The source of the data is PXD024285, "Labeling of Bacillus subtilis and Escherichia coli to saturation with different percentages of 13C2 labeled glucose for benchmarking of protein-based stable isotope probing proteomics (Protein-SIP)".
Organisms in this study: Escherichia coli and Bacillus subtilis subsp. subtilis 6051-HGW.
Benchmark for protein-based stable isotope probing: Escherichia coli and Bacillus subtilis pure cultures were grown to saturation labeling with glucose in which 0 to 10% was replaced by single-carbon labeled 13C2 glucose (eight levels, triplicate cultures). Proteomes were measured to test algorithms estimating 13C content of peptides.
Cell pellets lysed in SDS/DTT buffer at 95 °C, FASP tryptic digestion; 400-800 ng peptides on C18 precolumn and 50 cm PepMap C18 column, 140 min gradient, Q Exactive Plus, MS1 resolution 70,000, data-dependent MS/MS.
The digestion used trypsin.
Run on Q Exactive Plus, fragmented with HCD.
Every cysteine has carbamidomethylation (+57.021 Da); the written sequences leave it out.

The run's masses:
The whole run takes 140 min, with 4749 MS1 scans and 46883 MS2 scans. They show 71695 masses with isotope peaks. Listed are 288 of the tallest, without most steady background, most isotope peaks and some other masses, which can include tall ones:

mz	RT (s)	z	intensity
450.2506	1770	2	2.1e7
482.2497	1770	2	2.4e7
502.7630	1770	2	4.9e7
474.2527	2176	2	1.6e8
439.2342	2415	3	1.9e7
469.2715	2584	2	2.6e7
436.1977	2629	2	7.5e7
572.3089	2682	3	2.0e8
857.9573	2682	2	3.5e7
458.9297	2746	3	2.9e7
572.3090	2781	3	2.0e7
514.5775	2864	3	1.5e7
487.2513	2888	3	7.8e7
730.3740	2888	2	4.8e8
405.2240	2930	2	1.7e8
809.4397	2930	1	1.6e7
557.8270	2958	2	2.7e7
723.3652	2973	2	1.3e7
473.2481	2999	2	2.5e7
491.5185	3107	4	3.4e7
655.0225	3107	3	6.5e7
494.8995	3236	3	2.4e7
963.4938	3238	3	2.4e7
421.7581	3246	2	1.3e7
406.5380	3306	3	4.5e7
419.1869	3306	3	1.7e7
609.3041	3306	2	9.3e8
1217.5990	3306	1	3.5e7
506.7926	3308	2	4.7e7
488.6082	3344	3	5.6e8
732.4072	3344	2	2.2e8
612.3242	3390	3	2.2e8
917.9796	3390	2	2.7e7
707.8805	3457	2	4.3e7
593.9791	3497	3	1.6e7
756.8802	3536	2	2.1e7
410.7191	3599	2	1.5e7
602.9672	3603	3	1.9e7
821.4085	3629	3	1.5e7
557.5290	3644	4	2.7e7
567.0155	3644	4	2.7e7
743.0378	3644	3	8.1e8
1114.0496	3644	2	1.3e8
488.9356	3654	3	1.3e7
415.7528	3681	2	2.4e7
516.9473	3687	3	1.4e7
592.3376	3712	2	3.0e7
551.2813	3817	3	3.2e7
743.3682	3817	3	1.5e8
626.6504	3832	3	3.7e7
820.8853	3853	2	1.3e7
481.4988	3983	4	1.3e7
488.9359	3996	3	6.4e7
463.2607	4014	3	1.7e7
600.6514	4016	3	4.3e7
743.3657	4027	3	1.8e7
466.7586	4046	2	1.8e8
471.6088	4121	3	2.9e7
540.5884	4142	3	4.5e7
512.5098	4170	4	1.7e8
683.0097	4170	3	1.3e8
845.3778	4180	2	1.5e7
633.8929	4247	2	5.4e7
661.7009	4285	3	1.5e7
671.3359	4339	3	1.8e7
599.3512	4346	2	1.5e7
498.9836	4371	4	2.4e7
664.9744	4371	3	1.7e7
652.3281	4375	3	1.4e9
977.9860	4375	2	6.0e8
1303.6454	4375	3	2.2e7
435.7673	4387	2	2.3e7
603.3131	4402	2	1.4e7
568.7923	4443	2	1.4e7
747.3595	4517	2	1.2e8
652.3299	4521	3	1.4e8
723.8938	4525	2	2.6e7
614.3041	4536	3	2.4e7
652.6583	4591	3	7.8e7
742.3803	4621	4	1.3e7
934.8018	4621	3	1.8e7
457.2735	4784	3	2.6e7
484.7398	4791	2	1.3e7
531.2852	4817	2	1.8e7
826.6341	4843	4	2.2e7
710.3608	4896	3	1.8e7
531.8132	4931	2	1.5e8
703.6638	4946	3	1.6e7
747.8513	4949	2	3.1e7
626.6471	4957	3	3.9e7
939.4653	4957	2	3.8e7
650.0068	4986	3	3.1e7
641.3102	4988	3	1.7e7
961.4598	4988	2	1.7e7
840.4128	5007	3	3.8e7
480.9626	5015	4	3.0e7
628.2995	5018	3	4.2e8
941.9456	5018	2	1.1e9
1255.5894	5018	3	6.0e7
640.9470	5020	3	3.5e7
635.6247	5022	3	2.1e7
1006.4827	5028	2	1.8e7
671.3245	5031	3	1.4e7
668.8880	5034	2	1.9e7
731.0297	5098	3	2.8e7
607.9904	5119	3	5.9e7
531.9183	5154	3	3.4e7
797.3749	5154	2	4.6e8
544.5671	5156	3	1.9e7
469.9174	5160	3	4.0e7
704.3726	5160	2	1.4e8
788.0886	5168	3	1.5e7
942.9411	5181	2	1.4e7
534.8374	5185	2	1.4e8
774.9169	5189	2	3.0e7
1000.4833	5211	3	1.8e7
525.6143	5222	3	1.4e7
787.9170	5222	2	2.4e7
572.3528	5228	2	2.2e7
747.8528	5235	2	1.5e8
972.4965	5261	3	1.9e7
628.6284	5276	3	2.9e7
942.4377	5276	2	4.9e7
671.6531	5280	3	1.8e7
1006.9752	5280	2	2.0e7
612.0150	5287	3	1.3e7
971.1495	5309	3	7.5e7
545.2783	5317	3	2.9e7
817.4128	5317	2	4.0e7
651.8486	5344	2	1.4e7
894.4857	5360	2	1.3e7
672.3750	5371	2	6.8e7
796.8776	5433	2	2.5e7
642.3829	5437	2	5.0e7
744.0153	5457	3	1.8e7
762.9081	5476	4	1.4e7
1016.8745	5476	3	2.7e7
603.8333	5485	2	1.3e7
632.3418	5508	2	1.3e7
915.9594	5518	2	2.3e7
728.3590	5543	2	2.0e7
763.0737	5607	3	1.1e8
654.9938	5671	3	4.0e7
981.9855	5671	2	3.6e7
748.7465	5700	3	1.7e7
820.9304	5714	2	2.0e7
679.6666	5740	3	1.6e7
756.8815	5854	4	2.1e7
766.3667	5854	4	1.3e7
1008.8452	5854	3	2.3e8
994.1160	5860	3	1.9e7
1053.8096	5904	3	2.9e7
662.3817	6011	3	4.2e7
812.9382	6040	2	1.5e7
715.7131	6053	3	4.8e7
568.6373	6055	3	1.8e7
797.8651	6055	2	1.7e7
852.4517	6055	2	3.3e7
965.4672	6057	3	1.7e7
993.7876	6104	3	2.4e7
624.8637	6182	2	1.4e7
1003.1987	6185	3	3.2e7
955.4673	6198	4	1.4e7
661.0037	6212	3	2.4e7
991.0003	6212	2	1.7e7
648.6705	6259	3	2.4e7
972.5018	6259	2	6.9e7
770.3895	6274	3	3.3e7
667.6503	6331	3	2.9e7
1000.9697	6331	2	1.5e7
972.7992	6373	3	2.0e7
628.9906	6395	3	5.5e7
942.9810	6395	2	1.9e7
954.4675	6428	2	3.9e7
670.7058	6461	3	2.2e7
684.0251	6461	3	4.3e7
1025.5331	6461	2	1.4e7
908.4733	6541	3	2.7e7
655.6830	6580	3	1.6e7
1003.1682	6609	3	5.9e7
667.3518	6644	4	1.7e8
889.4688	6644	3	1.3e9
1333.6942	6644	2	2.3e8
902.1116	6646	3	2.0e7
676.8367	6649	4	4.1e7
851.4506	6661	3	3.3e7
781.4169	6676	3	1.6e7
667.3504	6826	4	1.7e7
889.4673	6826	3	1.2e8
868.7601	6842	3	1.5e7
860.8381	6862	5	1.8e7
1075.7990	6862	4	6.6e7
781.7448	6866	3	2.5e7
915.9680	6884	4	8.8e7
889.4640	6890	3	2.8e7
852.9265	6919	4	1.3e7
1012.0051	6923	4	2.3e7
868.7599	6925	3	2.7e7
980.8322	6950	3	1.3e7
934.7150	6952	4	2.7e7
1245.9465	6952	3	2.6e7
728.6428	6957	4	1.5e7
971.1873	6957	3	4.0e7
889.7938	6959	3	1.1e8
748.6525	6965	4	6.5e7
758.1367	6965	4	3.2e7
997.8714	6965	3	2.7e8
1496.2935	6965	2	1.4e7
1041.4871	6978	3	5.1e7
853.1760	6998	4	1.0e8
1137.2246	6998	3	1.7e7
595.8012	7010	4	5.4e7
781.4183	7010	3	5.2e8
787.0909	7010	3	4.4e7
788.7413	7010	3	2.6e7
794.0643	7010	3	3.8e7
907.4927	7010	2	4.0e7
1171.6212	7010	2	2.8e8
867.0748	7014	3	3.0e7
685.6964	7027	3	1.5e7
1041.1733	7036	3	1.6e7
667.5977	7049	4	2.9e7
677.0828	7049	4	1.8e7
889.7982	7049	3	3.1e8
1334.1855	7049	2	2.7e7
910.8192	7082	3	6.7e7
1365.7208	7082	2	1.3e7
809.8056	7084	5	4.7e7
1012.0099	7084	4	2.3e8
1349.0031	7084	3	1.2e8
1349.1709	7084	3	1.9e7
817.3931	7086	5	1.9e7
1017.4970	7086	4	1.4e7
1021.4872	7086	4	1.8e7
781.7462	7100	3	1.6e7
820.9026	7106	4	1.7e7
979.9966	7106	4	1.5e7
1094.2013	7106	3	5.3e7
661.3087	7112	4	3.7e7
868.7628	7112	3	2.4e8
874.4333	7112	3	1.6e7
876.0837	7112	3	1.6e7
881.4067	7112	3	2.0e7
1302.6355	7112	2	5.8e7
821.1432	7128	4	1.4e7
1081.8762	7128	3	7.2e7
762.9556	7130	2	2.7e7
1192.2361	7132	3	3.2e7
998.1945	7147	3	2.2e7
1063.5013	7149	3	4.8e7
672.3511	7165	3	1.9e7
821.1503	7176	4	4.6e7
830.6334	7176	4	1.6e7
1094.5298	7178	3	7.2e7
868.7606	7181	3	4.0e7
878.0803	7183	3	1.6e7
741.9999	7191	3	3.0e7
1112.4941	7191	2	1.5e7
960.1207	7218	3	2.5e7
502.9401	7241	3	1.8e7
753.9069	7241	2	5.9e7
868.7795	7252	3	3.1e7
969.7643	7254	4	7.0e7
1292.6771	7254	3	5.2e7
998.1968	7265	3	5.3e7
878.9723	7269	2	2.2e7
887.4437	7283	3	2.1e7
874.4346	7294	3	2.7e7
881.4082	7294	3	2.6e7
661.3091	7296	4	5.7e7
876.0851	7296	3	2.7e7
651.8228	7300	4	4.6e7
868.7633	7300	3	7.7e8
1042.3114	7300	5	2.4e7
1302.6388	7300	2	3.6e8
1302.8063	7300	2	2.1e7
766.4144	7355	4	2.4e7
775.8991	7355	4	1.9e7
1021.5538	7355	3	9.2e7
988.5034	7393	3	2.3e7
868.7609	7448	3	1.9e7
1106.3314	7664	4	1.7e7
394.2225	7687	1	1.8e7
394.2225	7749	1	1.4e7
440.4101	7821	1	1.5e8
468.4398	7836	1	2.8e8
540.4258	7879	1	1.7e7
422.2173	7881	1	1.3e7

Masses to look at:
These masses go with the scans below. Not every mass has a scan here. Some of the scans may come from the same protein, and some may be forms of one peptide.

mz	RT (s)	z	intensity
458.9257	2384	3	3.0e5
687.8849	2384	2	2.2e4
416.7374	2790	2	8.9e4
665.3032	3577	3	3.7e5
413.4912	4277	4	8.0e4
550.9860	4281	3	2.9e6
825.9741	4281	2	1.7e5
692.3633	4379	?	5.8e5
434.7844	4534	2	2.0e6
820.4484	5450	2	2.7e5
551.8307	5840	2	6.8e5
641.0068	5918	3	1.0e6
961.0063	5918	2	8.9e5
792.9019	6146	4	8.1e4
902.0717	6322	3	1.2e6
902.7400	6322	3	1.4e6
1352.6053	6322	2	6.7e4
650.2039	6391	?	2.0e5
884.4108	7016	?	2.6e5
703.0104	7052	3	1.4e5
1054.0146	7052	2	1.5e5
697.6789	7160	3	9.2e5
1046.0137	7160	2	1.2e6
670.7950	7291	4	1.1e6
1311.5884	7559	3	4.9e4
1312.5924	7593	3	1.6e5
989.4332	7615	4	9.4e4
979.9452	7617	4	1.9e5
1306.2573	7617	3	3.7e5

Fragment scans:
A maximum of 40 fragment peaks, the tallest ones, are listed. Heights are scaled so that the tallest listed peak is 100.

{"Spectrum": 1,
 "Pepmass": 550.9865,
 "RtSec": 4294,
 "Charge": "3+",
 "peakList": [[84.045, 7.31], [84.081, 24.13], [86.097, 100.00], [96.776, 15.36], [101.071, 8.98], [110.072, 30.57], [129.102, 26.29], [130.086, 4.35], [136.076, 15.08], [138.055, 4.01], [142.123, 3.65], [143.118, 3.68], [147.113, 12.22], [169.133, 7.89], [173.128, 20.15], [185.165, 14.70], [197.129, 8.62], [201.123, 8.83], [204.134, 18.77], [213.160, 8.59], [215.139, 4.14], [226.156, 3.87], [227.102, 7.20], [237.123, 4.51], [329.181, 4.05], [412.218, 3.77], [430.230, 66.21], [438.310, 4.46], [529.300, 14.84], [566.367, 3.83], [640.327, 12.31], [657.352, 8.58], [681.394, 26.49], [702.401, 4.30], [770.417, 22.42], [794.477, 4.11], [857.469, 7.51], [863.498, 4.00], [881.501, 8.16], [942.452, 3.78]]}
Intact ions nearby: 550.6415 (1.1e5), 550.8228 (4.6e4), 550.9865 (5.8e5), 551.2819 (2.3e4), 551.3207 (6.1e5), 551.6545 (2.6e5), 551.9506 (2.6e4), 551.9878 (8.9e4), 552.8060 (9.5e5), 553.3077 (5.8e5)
Best match: KPVLQDISLQVPEGK
Certainty: confident
Fragment matches: [(84.045, "imm E-18"), (84.081, "imm K-17"), (86.097, "imm L/I"), (101.071, "imm Q"), (129.102, "y(1)-18"), (130.086, "y(1)-17"), (147.113, "y(1)"), (169.133, "internal-PV-28"), (173.128, "internal-IS-28"), (185.165, "internal-VL-28"), (197.129, "internal-PV"), (201.123, "internal-IS"), (204.134, "y(2)"), (213.160, "internal-VL"), (226.156, "b(2)"), (227.102, "internal-PE"), (329.181, "y(6)(2+)"), (412.218, "y(4)-18"), (430.230, "y(4)"), (438.310, "b(4)"), (529.300, "y(5)"), (566.367, "b(5)"), (640.327, "y(6)-17"), (657.352, "y(6)"), (681.394, "b(6)"), (794.477, "b(7)"), (857.469, "y(8)"), (863.498, "b(8)-18"), (881.501, "b(8)")]

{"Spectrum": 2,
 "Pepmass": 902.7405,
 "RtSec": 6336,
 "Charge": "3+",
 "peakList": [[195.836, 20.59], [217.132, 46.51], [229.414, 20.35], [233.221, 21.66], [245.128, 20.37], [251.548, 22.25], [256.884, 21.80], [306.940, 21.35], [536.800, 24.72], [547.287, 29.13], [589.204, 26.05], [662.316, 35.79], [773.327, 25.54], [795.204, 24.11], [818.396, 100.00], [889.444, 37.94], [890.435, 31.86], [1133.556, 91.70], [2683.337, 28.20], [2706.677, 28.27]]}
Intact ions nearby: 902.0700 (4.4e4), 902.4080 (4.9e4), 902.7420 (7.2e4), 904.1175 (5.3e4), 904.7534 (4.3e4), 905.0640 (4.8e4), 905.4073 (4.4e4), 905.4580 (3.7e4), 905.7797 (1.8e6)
Best match: ALCQNADIYFMDEPFAGVDAATER picked at isotope +2
Certainty: fairly confident
Fragment matches: [(245.128, "internal-PF"), (547.287, "y(5)"), (662.316, "y(6)"), (773.327, "b(7)"), (818.396, "y(8)"), (889.444, "y(9)"), (1133.556, "y(11)")]

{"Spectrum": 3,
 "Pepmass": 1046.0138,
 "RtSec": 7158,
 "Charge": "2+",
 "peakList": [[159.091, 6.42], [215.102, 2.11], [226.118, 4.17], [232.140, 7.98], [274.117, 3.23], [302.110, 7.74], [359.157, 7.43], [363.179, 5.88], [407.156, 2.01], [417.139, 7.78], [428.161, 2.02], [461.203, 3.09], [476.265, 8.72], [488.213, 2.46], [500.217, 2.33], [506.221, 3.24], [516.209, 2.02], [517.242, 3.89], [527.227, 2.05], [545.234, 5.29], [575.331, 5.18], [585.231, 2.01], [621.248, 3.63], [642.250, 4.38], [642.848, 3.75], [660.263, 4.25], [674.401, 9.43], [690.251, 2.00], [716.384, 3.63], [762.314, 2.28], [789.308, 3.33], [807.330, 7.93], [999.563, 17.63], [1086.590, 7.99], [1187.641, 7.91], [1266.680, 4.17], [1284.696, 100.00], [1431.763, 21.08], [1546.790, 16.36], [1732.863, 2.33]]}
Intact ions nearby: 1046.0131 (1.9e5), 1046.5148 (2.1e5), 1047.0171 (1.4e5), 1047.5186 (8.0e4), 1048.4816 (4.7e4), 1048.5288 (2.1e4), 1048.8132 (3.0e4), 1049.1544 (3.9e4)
Best match: GSVDWDFPTSPLDVVLMGR
Certainty: confident
Fragment matches: [(159.091, "imm W"), (215.102, "internal-VD"), (226.118, "b(3)-18"), (232.140, "y(2)"), (274.117, "internal-DW-28"), (302.110, "internal-DW"), (359.157, "b(4)"), (363.179, "y(3)"), (417.139, "internal-DWD"), (461.203, "internal-DFPT"), (476.265, "y(4)"), (488.213, "internal-SVDW"), (516.209, "internal-VDWD"), (517.242, "a(5)"), (527.227, "b(5)-18"), (545.234, "b(5)"), (575.331, "y(5)"), (642.250, "b(6)-18"), (642.848, "y(12)(2+)"), (660.263, "b(6)"), (674.401, "y(6)"), (716.384, "y(13)(2+)"), (807.330, "b(7)"), (999.563, "y(9)"), (1086.590, "y(10)"), (1187.641, "y(11)"), (1266.680, "y(12)-18"), (1284.696, "y(12)"), (1431.763, "y(13)"), (1546.790, "y(14)"), (1732.863, "y(15)")]

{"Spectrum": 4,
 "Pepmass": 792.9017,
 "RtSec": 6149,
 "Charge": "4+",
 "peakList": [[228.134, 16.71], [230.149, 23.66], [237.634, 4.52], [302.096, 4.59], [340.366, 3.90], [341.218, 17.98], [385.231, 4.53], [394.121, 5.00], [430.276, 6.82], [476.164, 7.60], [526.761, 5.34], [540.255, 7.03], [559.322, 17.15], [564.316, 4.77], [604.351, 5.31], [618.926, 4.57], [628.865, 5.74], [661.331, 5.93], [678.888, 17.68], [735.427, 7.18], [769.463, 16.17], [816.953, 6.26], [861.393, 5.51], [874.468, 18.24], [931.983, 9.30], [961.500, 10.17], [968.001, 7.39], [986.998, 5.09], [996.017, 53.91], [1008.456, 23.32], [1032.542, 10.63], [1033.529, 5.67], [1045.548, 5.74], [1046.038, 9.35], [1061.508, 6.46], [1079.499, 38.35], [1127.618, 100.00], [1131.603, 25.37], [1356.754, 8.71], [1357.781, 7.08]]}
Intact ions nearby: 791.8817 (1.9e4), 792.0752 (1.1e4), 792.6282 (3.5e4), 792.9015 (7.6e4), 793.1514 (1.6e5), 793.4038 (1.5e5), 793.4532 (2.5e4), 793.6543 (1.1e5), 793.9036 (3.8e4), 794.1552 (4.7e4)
Best match: SSDADKLSGFAVGADDYITKPFNPLELAAR
Certainty: fairly confident
Fragment matches: [(228.134, "internal-AVG"), (230.149, "internal-TK"), (302.096, "internal-DAD"), (385.231, "y(7)(2+)"), (394.121, "internal-DDY"), (430.276, "y(4)"), (476.164, "b(5)"), (540.255, "b(11)(2+)"), (559.322, "y(5)"), (564.316, "y(10)(2+)"), (678.888, "y(12)(2+)"), (735.427, "y(13)(2+)"), (769.463, "y(7)"), (816.953, "y(14)(2+)"), (861.393, "b(9)"), (874.468, "y(15)(2+)"), (931.983, "y(16)(2+)"), (986.998, "y(18)-18(2+)"), (996.017, "y(18)(2+)"), (1008.456, "b(10)"), (1045.548, "y(19)(2+)"), (1061.508, "b(11)-18"), (1079.499, "b(11)"), (1127.618, "y(10)"), (1356.754, "y(12)")]

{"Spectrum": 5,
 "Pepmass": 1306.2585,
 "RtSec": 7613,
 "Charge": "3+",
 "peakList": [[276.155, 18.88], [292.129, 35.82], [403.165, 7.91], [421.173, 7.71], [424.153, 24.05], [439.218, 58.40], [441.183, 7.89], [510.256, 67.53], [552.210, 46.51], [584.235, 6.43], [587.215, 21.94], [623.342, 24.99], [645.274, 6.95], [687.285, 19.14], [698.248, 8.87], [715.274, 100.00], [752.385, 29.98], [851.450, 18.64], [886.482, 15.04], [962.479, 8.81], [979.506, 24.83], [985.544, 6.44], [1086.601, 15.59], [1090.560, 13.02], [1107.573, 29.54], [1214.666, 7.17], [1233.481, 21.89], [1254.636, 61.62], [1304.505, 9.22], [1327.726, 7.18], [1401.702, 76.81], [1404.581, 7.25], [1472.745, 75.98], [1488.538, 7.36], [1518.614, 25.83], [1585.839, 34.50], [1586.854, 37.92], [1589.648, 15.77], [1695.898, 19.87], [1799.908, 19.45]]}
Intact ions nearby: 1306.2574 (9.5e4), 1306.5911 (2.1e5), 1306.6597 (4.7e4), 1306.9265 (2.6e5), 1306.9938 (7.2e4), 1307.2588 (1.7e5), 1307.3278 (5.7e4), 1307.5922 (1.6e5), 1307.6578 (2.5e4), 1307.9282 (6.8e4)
Best match: MEYQYPMNEDWTTEEAVDVIAFFQQVELAYEK
Certainty: confident
Fragment matches: [(276.155, "y(2)"), (292.129, "internal-YQ"), (421.173, "internal-EYQ"), (424.153, "b(3)"), (439.218, "y(3)"), (510.256, "y(4)"), (552.210, "b(4)"), (584.235, "internal-EYQY"), (587.215, "internal-PMNED"), (623.342, "y(5)"), (687.285, "a(5)"), (698.248, "b(5)-17"), (715.274, "b(5)"), (752.385, "y(6)"), (851.450, "y(7)"), (962.479, "y(8)-17"), (979.506, "y(8)"), (1107.573, "y(9)"), (1254.636, "y(10)"), (1401.702, "y(11)"), (1472.745, "y(12)"), (1585.839, "y(13)"), (1586.854, "y(13) 13C"), (1799.908, "y(15)")]

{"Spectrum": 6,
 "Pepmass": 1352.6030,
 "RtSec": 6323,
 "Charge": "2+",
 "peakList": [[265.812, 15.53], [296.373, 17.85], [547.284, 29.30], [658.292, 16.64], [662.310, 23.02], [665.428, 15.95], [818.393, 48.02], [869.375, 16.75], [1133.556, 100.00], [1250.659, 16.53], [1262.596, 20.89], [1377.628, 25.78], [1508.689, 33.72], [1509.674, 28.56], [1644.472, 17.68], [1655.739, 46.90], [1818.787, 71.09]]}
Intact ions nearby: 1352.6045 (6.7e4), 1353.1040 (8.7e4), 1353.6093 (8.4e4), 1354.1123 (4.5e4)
Best match: ALCQNADIYFMDEPFAGVDAATER
Certainty: fairly confident
Fragment matches: [(547.284, "y(5)"), (658.292, "b(6)"), (662.310, "y(6)"), (818.393, "y(8)"), (869.375, "b(8)-17"), (1133.556, "y(11)"), (1262.596, "y(12)"), (1377.628, "y(13)"), (1508.689, "y(14)"), (1655.739, "y(15)"), (1818.787, "y(16)")]

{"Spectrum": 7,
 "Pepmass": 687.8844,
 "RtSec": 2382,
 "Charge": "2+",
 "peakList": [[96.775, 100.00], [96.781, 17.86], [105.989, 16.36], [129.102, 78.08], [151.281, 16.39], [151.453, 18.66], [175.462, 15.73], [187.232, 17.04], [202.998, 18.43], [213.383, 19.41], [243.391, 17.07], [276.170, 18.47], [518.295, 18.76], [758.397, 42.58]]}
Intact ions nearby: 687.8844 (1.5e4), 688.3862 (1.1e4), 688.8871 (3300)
Best match: FKEIVPGKAEEK
Certainty: fairly confident
Fragment matches: [(129.102, "y(1)-18"), (276.170, "b(2)"), (518.295, "b(4)"), (758.397, "y(7)")]

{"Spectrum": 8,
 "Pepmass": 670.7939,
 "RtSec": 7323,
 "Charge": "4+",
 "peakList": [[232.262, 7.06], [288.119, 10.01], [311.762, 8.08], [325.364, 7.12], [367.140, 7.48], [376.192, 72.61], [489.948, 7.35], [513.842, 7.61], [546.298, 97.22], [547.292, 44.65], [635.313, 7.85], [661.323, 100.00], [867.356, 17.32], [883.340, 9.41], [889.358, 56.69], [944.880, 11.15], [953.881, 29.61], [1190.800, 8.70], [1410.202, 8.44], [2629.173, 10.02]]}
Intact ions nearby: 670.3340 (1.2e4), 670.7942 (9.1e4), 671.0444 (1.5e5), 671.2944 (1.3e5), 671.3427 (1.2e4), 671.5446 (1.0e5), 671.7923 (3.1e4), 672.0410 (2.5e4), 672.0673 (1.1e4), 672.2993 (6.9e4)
Best match: not identified

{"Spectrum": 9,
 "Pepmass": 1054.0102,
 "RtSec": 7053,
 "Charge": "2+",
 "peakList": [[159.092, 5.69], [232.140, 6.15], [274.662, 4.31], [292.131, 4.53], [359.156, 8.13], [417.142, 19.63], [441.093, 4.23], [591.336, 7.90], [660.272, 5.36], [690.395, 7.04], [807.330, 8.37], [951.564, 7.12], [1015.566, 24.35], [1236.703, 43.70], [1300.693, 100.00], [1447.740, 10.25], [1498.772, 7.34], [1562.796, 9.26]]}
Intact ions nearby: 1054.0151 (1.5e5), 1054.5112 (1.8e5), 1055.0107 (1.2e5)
Against scan 3, this peptide measures about 15.99 Da heavier. The peaks in common include scan 3's b(4), b(6), b(7) and y(2). Shifted by that mass: scan 3's y(5) to 591.336, y(6) to 690.395, y(9) to 1015.566, y(12) to 1300.693, y(13) to 1447.740.
Best match: GSVDWDFPTSPLDVVLM(+15.99)GR
Certainty: fairly confident
Fragment matches: [(159.092, "imm W"), (232.140, "y(2)"), (359.156, "b(4)"), (417.142, "internal-DWD"), (591.336, "y(5)"), (660.272, "b(6)"), (690.395, "y(6)"), (807.330, "b(7)"), (951.564, "y(9)-64"), (1015.566, "y(9)"), (1236.703, "y(12)-64"), (1300.693, "y(12)"), (1447.740, "y(13)"), (1562.796, "y(14)")]

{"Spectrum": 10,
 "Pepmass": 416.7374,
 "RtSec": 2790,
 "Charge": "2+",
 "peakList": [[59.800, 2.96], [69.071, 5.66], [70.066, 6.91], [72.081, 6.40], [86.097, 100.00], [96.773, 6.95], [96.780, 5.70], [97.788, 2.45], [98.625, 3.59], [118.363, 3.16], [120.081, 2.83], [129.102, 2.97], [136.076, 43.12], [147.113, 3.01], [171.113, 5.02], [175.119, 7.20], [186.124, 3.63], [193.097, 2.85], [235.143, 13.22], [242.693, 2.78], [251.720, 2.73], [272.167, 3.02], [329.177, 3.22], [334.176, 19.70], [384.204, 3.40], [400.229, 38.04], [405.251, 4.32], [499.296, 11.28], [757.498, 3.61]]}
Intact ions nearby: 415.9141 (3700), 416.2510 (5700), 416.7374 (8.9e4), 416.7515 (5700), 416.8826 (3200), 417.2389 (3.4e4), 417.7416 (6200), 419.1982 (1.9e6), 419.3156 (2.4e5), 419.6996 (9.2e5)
Best match: IGYVPQR
Certainty: leaning
Fragment matches: [(70.066, "imm P"), (72.081, "imm V"), (86.097, "imm L/I"), (136.076, "imm Y"), (171.113, "b(2)"), (175.119, "y(1)"), (334.176, "b(3)"), (400.229, "y(3)"), (499.296, "y(4)")]

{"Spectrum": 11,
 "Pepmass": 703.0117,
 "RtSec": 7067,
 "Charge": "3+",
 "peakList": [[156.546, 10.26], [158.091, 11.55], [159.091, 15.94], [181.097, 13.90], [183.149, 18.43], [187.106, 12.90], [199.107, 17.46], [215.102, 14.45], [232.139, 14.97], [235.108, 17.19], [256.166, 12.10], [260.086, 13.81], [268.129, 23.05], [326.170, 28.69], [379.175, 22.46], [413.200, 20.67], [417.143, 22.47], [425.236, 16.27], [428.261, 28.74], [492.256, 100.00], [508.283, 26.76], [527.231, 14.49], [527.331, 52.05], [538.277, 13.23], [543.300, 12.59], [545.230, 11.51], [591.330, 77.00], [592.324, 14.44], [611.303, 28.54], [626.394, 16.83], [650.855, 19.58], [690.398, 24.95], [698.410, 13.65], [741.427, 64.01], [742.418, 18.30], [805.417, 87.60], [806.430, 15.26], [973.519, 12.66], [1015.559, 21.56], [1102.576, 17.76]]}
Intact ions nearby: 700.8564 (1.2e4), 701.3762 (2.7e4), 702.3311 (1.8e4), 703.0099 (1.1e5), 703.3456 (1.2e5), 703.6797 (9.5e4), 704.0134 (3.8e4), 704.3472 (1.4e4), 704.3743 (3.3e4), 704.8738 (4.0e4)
The same neutral mass as scan 9, at another charge and at about the same time. Recurring here: that scan's y(2), y(5), y(6) and y(9).
Best match: GSVDWDFPTSPLDVVLM(+15.99)GR
Certainty: confident
Fragment matches: [(158.091, "y(1)-17"), (159.091, "imm W"), (181.097, "internal-PT-18"), (187.106, "internal-SV"), (199.107, "internal-PT"), (215.102, "internal-VD"), (232.139, "y(2)"), (326.170, "internal-PLD"), (379.175, "y(3)"), (413.200, "internal-SPLD"), (417.143, "internal-DWD"), (425.236, "internal-PLDV"), (428.261, "y(4)-64"), (492.256, "y(4)"), (508.283, "y(9)(2+)"), (527.231, "b(5)-18"), (527.331, "y(5)-64"), (545.230, "b(5)"), (591.330, "y(5)"), (611.303, "internal-PTSPLD"), (626.394, "y(6)-64"), (650.855, "y(12)(2+)"), (690.398, "y(6)"), (741.427, "y(7)-64"), (805.417, "y(7)"), (1015.559, "y(9)"), (1102.576, "y(10)")]

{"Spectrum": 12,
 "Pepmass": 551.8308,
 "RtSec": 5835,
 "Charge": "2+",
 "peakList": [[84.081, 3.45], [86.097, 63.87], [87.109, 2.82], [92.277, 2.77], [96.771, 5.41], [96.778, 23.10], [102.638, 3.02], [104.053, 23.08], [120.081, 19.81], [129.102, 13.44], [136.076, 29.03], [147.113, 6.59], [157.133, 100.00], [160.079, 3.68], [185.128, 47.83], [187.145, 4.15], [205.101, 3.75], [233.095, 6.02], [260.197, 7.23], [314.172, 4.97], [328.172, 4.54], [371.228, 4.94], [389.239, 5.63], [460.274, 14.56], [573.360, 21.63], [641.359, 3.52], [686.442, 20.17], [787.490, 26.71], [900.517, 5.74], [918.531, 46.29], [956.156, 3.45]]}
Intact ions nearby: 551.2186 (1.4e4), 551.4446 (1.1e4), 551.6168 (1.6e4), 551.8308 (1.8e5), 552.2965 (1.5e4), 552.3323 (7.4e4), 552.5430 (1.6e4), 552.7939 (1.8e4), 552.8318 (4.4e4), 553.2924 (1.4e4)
Best match: AIMTLLAELK
Certainty: confident
Fragment matches: [(84.081, "imm K-17"), (86.097, "imm L/I"), (104.053, "imm M"), (129.102, "y(1)-18"), (147.113, "y(1)"), (157.133, "a(2)"), (185.128, "b(2)"), (205.101, "internal-MT-28"), (233.095, "internal-MT"), (260.197, "y(2)"), (314.172, "internal-LAE"), (371.228, "y(3)-18"), (389.239, "y(3)"), (460.274, "y(4)"), (573.360, "y(5)"), (686.442, "y(6)"), (787.490, "y(7)"), (900.517, "y(8)-18"), (918.531, "y(8)")]

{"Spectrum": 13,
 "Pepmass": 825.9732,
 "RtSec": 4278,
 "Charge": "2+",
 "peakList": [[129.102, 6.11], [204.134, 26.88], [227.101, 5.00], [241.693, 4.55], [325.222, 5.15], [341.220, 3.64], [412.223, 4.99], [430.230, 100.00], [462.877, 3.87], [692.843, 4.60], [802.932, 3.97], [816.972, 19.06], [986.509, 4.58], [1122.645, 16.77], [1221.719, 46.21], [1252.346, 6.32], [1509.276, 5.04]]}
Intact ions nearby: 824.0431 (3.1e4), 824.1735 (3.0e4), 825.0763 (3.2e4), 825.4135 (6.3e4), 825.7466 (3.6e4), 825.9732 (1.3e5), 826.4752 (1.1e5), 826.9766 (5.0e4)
Best match: KPVLQDISLQVPEGK
Certainty: fairly confident
Fragment matches: [(129.102, "y(1)-18"), (204.134, "y(2)"), (227.101, "internal-PE"), (325.222, "b(3)"), (341.220, "internal-VLQ"), (412.223, "y(4)-18"), (430.230, "y(4)"), (816.972, "precursor-18(2+)"), (1122.645, "b(10)"), (1221.719, "b(11)")]

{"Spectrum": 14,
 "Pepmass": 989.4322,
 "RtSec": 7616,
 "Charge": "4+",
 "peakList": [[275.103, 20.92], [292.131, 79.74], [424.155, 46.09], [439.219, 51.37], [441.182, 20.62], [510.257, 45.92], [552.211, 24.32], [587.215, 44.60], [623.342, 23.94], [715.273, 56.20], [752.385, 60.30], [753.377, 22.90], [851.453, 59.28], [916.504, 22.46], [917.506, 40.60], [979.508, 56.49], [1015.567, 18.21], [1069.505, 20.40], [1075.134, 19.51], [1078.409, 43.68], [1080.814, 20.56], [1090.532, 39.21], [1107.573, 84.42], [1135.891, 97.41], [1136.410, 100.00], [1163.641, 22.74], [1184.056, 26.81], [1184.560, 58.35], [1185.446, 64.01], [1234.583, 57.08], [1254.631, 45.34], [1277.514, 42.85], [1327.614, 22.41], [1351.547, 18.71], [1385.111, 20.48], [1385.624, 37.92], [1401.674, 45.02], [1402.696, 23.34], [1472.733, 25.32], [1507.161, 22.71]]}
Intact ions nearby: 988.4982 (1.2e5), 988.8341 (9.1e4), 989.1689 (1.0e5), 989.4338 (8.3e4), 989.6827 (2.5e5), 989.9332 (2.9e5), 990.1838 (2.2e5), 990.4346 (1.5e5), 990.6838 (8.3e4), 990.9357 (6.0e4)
Compared with scan 5, the neutral mass is about 37.95 Da heavier. Recurring here: scan 5's y(4), y(5), y(6), y(7), y(8), y(9), y(10) and y(12).
Best match: MEYQYPMNEDWTTEEAVDVIAFFQQVELAYEK with a calcium ion in place of two protons (+37.947 Da) (unlocalised)
Certainty: fairly confident
Fragment matches: [(292.131, "internal-YQ"), (424.155, "b(3)"), (439.219, "y(3)"), (510.257, "y(4)"), (552.211, "b(4)"), (587.215, "internal-PMNED"), (623.342, "y(5)"), (715.273, "b(5)"), (752.385, "y(6)"), (851.453, "y(7)"), (979.508, "y(8)"), (1090.532, "y(9)-17"), (1107.573, "y(9)"), (1184.056, "y(20)(2+)"), (1184.560, "y(20)(2+) 13C"), (1234.583, "y(21)(2+)"), (1254.631, "y(10)"), (1327.614, "y(22)(2+)"), (1385.111, "y(23)(2+)"), (1385.624, "y(23)(2+) 13C"), (1472.733, "y(12)")]

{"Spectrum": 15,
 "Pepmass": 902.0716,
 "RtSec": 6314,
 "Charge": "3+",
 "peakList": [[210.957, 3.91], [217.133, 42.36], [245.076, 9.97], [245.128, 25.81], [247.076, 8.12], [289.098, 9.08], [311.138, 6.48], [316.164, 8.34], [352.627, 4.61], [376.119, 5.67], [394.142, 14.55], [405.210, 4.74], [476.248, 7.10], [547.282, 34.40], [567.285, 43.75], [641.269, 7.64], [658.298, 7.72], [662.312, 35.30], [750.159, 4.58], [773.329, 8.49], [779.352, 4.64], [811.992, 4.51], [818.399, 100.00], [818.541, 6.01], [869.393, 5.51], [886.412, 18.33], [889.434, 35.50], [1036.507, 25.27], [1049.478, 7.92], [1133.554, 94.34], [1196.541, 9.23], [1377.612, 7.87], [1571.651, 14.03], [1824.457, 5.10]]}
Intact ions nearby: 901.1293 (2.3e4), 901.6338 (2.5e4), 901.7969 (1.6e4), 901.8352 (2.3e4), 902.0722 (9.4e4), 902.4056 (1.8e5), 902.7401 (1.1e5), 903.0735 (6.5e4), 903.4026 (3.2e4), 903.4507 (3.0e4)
The same neutral mass as scan 6, at another charge and at about the same time. Shared peaks include that scan's b(6), y(5), y(6), y(8), y(11) and y(13).
Best match: ALCQNADIYFMDEPFAGVDAATER
Certainty: confident
Fragment matches: [(217.133, "internal-PF-28"), (245.076, "internal-DE"), (245.128, "internal-PF"), (247.076, "internal-MD"), (289.098, "internal-CQ"), (311.138, "internal-YF"), (316.164, "internal-PFA"), (376.119, "internal-MDE"), (394.142, "internal-FMD"), (405.210, "y(3)"), (476.248, "y(4)"), (547.282, "y(5)"), (567.285, "y(11)(2+)"), (641.269, "b(6)-17"), (658.298, "b(6)"), (662.312, "y(6)"), (773.329, "b(7)"), (818.399, "y(8)"), (869.393, "b(8)-17"), (886.412, "b(8)"), (889.434, "y(9)"), (1036.507, "y(10)"), (1049.478, "b(9)"), (1133.554, "y(11)"), (1196.541, "b(10)"), (1377.612, "y(13)"), (1571.651, "b(13)")]

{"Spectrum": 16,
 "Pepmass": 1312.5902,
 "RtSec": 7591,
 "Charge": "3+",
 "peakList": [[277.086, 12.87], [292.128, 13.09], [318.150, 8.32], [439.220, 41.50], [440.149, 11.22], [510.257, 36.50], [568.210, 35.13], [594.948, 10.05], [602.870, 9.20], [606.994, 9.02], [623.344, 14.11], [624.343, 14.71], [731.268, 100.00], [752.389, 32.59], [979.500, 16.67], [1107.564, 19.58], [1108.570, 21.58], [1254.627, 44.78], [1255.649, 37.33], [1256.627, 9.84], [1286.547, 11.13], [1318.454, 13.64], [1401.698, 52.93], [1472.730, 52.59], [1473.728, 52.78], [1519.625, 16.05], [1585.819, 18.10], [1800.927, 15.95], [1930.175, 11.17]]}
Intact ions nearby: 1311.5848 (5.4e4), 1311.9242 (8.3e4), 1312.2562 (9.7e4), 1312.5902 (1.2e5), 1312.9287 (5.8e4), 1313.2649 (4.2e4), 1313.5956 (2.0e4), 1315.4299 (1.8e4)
Best match: M(+15.99)EYQYPMN(+0.98)EDWTTEEAVDVIAFFQQVELAYEK picked at isotope +2
Certainty: leaning
Also possible: M(+15.99)EYQYPMNEDWTTEEAVDVIAFFQQVELAYEK picked at isotope +3, doubtful
Either deamidation, or the instrument picked a heavier isotope.
Fragment matches, assuming the first: [(277.086, "b(2)"), (292.128, "internal-YQ"), (439.220, "y(3)"), (440.149, "b(3)"), (510.257, "y(4)"), (568.210, "b(4)"), (623.344, "y(5)"), (624.343, "y(5) 13C"), (731.268, "b(5)"), (752.389, "y(6)"), (979.500, "y(8)"), (1107.564, "y(9)"), (1108.570, "y(9) 13C"), (1254.627, "y(10)"), (1318.454, "b(10)"), (1401.698, "y(11)"), (1472.730, "y(12)"), (1473.728, "y(12) 13C"), (1585.819, "y(13)")]

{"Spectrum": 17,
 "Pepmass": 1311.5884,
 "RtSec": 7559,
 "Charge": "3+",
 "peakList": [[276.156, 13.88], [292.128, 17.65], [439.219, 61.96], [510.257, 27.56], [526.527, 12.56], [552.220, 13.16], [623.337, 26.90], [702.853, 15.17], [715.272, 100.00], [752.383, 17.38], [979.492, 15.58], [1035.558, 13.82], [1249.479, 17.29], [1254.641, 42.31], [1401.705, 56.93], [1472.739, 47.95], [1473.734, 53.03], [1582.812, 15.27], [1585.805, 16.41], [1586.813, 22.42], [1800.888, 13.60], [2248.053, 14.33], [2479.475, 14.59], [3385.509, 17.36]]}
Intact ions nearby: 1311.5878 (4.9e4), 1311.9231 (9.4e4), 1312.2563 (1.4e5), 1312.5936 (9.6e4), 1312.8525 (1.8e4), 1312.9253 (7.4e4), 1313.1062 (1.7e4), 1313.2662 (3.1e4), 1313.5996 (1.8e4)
Relative to scan 5, the neutral mass is about 15.99 Da heavier. The peaks in common include that scan's y(4), y(5), y(6), y(8), y(10), y(11), y(12) and y(13).
Best match: MEYQYPM(+15.99)NEDWTTEEAVDVIAFFQQVELAYEK
Certainty: fairly confident
Fragment matches: [(276.156, "y(2)"), (292.128, "internal-YQ"), (439.219, "y(3)"), (510.257, "y(4)"), (552.220, "b(4)"), (623.337, "y(5)"), (715.272, "b(5)"), (752.383, "y(6)"), (979.492, "y(8)"), (1254.641, "y(10)"), (1401.705, "y(11)"), (1472.739, "y(12)"), (1473.734, "y(12) 13C"), (1585.805, "y(13)"), (1586.813, "y(13) 13C")]

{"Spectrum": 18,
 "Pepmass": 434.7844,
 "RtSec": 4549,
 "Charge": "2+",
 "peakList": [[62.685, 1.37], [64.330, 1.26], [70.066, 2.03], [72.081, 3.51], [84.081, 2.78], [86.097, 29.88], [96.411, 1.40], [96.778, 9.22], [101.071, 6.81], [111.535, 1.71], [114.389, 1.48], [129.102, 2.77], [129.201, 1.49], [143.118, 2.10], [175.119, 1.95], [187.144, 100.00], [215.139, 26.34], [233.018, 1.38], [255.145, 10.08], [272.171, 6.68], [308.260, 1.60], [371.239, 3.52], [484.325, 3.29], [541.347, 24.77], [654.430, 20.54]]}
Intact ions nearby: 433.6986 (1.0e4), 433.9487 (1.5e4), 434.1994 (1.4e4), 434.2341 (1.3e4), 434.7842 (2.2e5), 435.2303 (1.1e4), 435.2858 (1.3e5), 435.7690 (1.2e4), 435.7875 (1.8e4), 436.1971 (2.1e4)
Best match: TILGLVPR
Certainty: confident
Fragment matches: [(70.066, "imm P"), (72.081, "imm V"), (86.097, "imm L/I"), (175.119, "y(1)"), (187.144, "a(2)"), (215.139, "b(2)"), (255.145, "y(2)-17"), (272.171, "y(2)"), (371.239, "y(3)"), (484.325, "y(4)"), (541.347, "y(5)"), (654.430, "y(6)")]

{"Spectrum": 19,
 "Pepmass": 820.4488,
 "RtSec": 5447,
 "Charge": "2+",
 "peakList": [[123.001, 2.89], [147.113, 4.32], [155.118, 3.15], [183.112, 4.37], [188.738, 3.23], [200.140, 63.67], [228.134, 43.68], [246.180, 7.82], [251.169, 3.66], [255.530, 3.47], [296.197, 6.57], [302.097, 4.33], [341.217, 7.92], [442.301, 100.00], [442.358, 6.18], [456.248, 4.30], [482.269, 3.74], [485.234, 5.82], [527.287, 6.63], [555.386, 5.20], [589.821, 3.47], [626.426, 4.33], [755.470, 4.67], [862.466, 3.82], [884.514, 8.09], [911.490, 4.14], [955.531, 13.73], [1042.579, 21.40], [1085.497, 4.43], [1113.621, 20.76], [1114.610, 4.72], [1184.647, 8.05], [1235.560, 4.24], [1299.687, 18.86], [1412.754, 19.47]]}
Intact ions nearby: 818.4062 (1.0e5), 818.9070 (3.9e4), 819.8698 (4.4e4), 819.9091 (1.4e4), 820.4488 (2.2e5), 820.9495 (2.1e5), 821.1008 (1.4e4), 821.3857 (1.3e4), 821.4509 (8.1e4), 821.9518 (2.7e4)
Best match: NILDAASAEEAIPVVK
Certainty: confident
Fragment matches: [(147.113, "y(1)"), (200.140, "a(2)"), (228.134, "b(2)"), (246.180, "y(2)"), (296.197, "internal-PVV"), (341.217, "b(3)"), (442.301, "y(4)"), (456.248, "b(4)"), (527.287, "b(5)"), (555.386, "y(5)"), (626.426, "y(6)"), (755.470, "y(7)"), (884.514, "y(8)"), (955.531, "y(9)"), (1042.579, "y(10)"), (1085.497, "b(11)"), (1113.621, "y(11)"), (1184.647, "y(12)"), (1299.687, "y(13)"), (1412.754, "y(14)")]

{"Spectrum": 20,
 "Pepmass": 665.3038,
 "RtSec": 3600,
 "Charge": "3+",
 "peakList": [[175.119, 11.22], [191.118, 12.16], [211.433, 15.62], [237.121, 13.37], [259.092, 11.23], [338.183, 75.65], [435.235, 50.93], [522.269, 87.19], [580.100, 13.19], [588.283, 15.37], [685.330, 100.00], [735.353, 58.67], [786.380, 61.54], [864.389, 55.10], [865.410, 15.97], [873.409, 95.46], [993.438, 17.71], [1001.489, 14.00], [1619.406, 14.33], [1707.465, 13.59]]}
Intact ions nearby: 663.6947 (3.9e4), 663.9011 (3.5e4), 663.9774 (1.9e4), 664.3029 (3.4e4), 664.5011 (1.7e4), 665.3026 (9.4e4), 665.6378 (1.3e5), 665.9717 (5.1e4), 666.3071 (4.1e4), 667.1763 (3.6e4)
Best match: KLCGEFEEQSTYSPYR
Certainty: tentative
Also possible: KICGEFEEQSTYSPYR, tentative
I/L variants: identical fragment masses.
Fragment matches, assuming the first: [(175.119, "y(1)"), (259.092, "internal-EE"), (338.183, "y(2)"), (435.235, "y(3)"), (522.269, "y(4)"), (588.283, "b(5)"), (685.330, "y(5)"), (735.353, "b(6)"), (786.380, "y(6)"), (864.389, "b(7)"), (873.409, "y(7)"), (993.438, "b(8)")]

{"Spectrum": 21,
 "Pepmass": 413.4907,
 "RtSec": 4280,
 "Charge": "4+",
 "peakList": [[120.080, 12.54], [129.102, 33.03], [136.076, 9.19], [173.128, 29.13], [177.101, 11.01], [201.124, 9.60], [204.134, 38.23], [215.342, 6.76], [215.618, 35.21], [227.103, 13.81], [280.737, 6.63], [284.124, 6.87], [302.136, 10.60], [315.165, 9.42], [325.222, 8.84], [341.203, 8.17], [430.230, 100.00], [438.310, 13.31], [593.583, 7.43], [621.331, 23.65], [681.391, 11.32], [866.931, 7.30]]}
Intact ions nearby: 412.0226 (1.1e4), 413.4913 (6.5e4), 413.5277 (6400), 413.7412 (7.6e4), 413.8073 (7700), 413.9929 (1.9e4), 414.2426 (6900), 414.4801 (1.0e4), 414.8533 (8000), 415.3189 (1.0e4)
The same neutral mass as scan 13, at another charge and at about the same time. Recurring here: that scan's b(3), y(2) and y(4).
Best match: KPVLQDISLQVPEGK
Certainty: fairly confident
Fragment matches: [(129.102, "y(1)-18"), (173.128, "internal-IS-28"), (201.124, "internal-IS"), (204.134, "y(2)"), (215.618, "y(4)(2+)"), (227.103, "internal-PE"), (284.124, "internal-PEG"), (315.165, "y(3)-18"), (325.222, "b(3)"), (341.203, "b(6)(2+)"), (430.230, "y(4)"), (438.310, "b(4)"), (681.391, "b(6)")]

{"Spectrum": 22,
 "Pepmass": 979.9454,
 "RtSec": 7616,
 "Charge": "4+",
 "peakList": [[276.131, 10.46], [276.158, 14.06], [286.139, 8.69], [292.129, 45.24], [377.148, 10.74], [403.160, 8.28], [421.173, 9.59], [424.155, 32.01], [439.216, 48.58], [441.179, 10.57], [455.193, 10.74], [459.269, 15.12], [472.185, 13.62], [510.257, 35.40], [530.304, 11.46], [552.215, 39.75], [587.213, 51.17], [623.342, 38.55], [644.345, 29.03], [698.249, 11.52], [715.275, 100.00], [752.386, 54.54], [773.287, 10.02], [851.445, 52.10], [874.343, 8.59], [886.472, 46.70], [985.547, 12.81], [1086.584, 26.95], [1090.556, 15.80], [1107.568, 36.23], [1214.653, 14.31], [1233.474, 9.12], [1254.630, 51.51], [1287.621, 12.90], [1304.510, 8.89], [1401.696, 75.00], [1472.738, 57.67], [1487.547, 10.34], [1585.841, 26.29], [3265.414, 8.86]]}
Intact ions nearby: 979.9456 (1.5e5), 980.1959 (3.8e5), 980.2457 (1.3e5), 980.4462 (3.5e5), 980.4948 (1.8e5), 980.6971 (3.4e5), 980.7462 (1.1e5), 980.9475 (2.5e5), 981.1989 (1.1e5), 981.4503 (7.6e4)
The same neutral mass as scan 5, in a different charge state and at about the same time. The peaks in common include scan 5's y(5), y(6), y(7), y(9), y(10), y(11), y(12) and y(13).
Best match: MEYQYPMNEDWTTEEAVDVIAFFQQVELAYEK
Certainty: fairly confident
Fragment matches: [(276.158, "y(2)"), (286.139, "internal-AVD"), (292.129, "internal-YQ"), (403.160, "internal-DWT"), (421.173, "internal-EYQ"), (424.155, "b(3)"), (439.216, "y(3)"), (455.193, "internal-YQY"), (472.185, "internal-PMNE"), (510.257, "y(4)"), (552.215, "b(4)"), (587.213, "internal-PMNED"), (623.342, "y(5)"), (698.249, "b(5)-17"), (715.275, "b(5)"), (752.386, "y(6)"), (773.287, "internal-PMNEDW"), (851.445, "y(7)"), (1090.556, "y(9)-17"), (1107.568, "y(9)"), (1254.630, "y(10)"), (1401.696, "y(11)"), (1472.738, "y(12)"), (1487.547, "b(11)"), (1585.841, "y(13)")]

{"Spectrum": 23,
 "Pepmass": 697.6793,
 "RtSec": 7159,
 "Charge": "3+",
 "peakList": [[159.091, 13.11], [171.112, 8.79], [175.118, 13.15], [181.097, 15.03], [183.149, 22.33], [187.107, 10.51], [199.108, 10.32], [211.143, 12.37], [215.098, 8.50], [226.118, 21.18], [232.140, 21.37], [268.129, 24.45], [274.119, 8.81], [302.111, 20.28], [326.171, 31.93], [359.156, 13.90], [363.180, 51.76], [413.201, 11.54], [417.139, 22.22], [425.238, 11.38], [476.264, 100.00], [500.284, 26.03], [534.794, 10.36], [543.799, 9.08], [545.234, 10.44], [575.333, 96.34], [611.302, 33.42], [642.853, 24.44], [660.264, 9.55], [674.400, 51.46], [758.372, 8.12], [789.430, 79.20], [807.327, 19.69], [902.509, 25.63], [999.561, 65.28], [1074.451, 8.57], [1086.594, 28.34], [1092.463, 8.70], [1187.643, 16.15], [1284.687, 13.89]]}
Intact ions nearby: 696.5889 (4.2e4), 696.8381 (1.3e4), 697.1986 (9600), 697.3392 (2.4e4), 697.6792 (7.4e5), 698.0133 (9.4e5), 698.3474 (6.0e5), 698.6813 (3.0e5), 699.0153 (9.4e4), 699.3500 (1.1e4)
Same neutral mass as scan 3, at another charge and at about the same time. Shared peaks include scan 3's y(4), y(5), y(6), y(9), y(10), y(11), y(12) and y(12)(2+).
Best match: GSVDWDFPTSPLDVVLMGR
Certainty: confident
Fragment matches: [(159.091, "imm W"), (171.112, "internal-PT-28"), (175.118, "y(1)"), (181.097, "internal-PT-18"), (183.149, "internal-PL-28"), (187.107, "internal-SV"), (199.108, "internal-PT"), (211.143, "internal-PL"), (226.118, "b(3)-18"), (232.140, "y(2)"), (274.119, "internal-DW-28"), (302.111, "internal-DW"), (326.171, "internal-PLD"), (359.156, "b(4)"), (363.180, "y(3)"), (413.201, "internal-SPLD"), (417.139, "internal-DWD"), (425.238, "internal-PLDV"), (476.264, "y(4)"), (500.284, "y(9)(2+)"), (534.794, "y(10)-18(2+)"), (543.799, "y(10)(2+)"), (545.234, "b(5)"), (575.333, "y(5)"), (611.302, "internal-PTSPLD"), (642.853, "y(12)(2+)"), (660.264, "b(6)"), (674.400, "y(6)"), (789.430, "y(7)"), (807.327, "b(7)"), (902.509, "y(8)"), (999.561, "y(9)"), (1074.451, "b(10)-18"), (1086.594, "y(10)"), (1092.463, "b(10)"), (1187.643, "y(11)"), (1284.687, "y(12)")]

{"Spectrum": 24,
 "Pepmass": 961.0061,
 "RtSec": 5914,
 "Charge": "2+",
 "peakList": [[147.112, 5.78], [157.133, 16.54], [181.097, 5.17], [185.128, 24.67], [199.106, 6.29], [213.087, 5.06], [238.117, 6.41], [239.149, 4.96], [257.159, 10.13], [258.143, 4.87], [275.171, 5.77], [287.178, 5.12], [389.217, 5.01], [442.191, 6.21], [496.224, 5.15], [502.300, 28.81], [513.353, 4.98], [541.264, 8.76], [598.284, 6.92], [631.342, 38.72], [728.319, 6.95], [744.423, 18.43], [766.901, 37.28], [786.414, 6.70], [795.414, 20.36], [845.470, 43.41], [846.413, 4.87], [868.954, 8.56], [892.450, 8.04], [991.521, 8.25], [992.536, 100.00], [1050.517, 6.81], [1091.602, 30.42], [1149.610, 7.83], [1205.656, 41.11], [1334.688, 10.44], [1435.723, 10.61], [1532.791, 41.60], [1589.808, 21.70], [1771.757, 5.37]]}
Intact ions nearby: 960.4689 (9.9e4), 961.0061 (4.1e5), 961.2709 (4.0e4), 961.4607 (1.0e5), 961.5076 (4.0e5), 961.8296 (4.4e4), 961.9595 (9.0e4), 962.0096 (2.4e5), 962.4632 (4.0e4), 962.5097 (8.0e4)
Best match: IAFGPTENVFTIENLQK
Certainty: confident
Fragment matches: [(147.112, "y(1)"), (157.133, "a(2)"), (181.097, "internal-PT-18"), (185.128, "b(2)"), (199.106, "internal-PT"), (257.159, "y(2)-18"), (258.143, "y(2)-17"), (275.171, "y(2)"), (389.217, "b(4)"), (442.191, "internal-PTEN"), (502.300, "y(4)"), (541.264, "internal-PTENV"), (631.342, "y(5)"), (744.423, "y(6)"), (766.901, "y(13)(2+)"), (786.414, "y(14)-18(2+)"), (795.414, "y(14)(2+)"), (845.470, "y(7)"), (868.954, "y(15)(2+)"), (992.536, "y(8)"), (1091.602, "y(9)"), (1205.656, "y(10)"), (1334.688, "y(11)"), (1435.723, "y(12)"), (1532.791, "y(13)"), (1589.808, "y(14)")]

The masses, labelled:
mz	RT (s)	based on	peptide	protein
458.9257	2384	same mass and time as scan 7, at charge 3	FKEIVPGKAEEK	yktA
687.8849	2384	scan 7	FKEIVPGKAEEK	yktA
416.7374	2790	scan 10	IGYVPQR (uncertain)	mntB, if the peptide is right
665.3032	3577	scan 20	KLCGEFEEQSTYSPYR (I or L uncertain)	yktA
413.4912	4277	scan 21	KPVLQDISLQVPEGK	mntB
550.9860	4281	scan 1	KPVLQDISLQVPEGK	mntB
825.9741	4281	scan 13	KPVLQDISLQVPEGK	mntB
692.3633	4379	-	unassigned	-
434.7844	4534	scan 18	TILGLVPR	mntB
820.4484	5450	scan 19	NILDAASAEEAIPVVK	yvrH
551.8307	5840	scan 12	AIMTLLAELK	mntB
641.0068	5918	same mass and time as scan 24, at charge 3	IAFGPTENVFTIENLQK	mntB
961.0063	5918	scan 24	IAFGPTENVFTIENLQK	mntB
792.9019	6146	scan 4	SSDADKLSGFAVGADDYITKPFNPLELAAR	yvrH
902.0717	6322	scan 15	ALCQNADIYFMDEPFAGVDAATER	mntB
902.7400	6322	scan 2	ALCQNADIYFMDEPFAGVDAATER picked at isotope +2	mntB
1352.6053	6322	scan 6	ALCQNADIYFMDEPFAGVDAATER	mntB
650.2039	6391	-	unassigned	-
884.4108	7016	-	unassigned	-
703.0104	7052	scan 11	GSVDWDFPTSPLDVVLM(+15.99)GR	mntB
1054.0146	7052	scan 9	GSVDWDFPTSPLDVVLM(+15.99)GR	mntB
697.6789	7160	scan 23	GSVDWDFPTSPLDVVLMGR	mntB
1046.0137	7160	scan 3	GSVDWDFPTSPLDVVLMGR	mntB
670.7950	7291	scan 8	unassigned	-
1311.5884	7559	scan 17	MEYQYPM(+15.99)NEDWTTEEAVDVIAFFQQVELAYEK	yktA
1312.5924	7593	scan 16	M(+15.99)EYQYPMN(+0.98)EDWTTEEAVDVIAFFQQVELAYEK picked at isotope +2 (uncertain)	yktA
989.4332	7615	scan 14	MEYQYPMNEDWTTEEAVDVIAFFQQVELAYEK, carrying a calcium ion in place of two protons (+37.947 Da) at an undetermined site	yktA
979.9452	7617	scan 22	MEYQYPMNEDWTTEEAVDVIAFFQQVELAYEK	yktA
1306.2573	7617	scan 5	MEYQYPMNEDWTTEEAVDVIAFFQQVELAYEK	yktA

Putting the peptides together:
- Scans 1, 2, 3, 6, 9, 11, 12, 13, 15, 18, 21, 23 and 24: 6 peptides of Manganese transport system ATP-binding protein MntB (mntB, O34338). These scans cover residues 16-30, 48-55, 81-99, 150-183 and 214-230 of its 250 residues. Scan 10 may belong here too.
- Scans 4 and 19: 2 peptides of Transcriptional regulatory protein YvrH (yvrH, P94504). These scans cover residues 30-45 and 85-114 of its 237 residues.
- Scans 5, 7, 14, 16, 17, 20 and 22: 3 peptides of UPF0223 protein YktA (yktA, Q45497). These scans cover residues 1-32 and 46-73 of its 88 residues.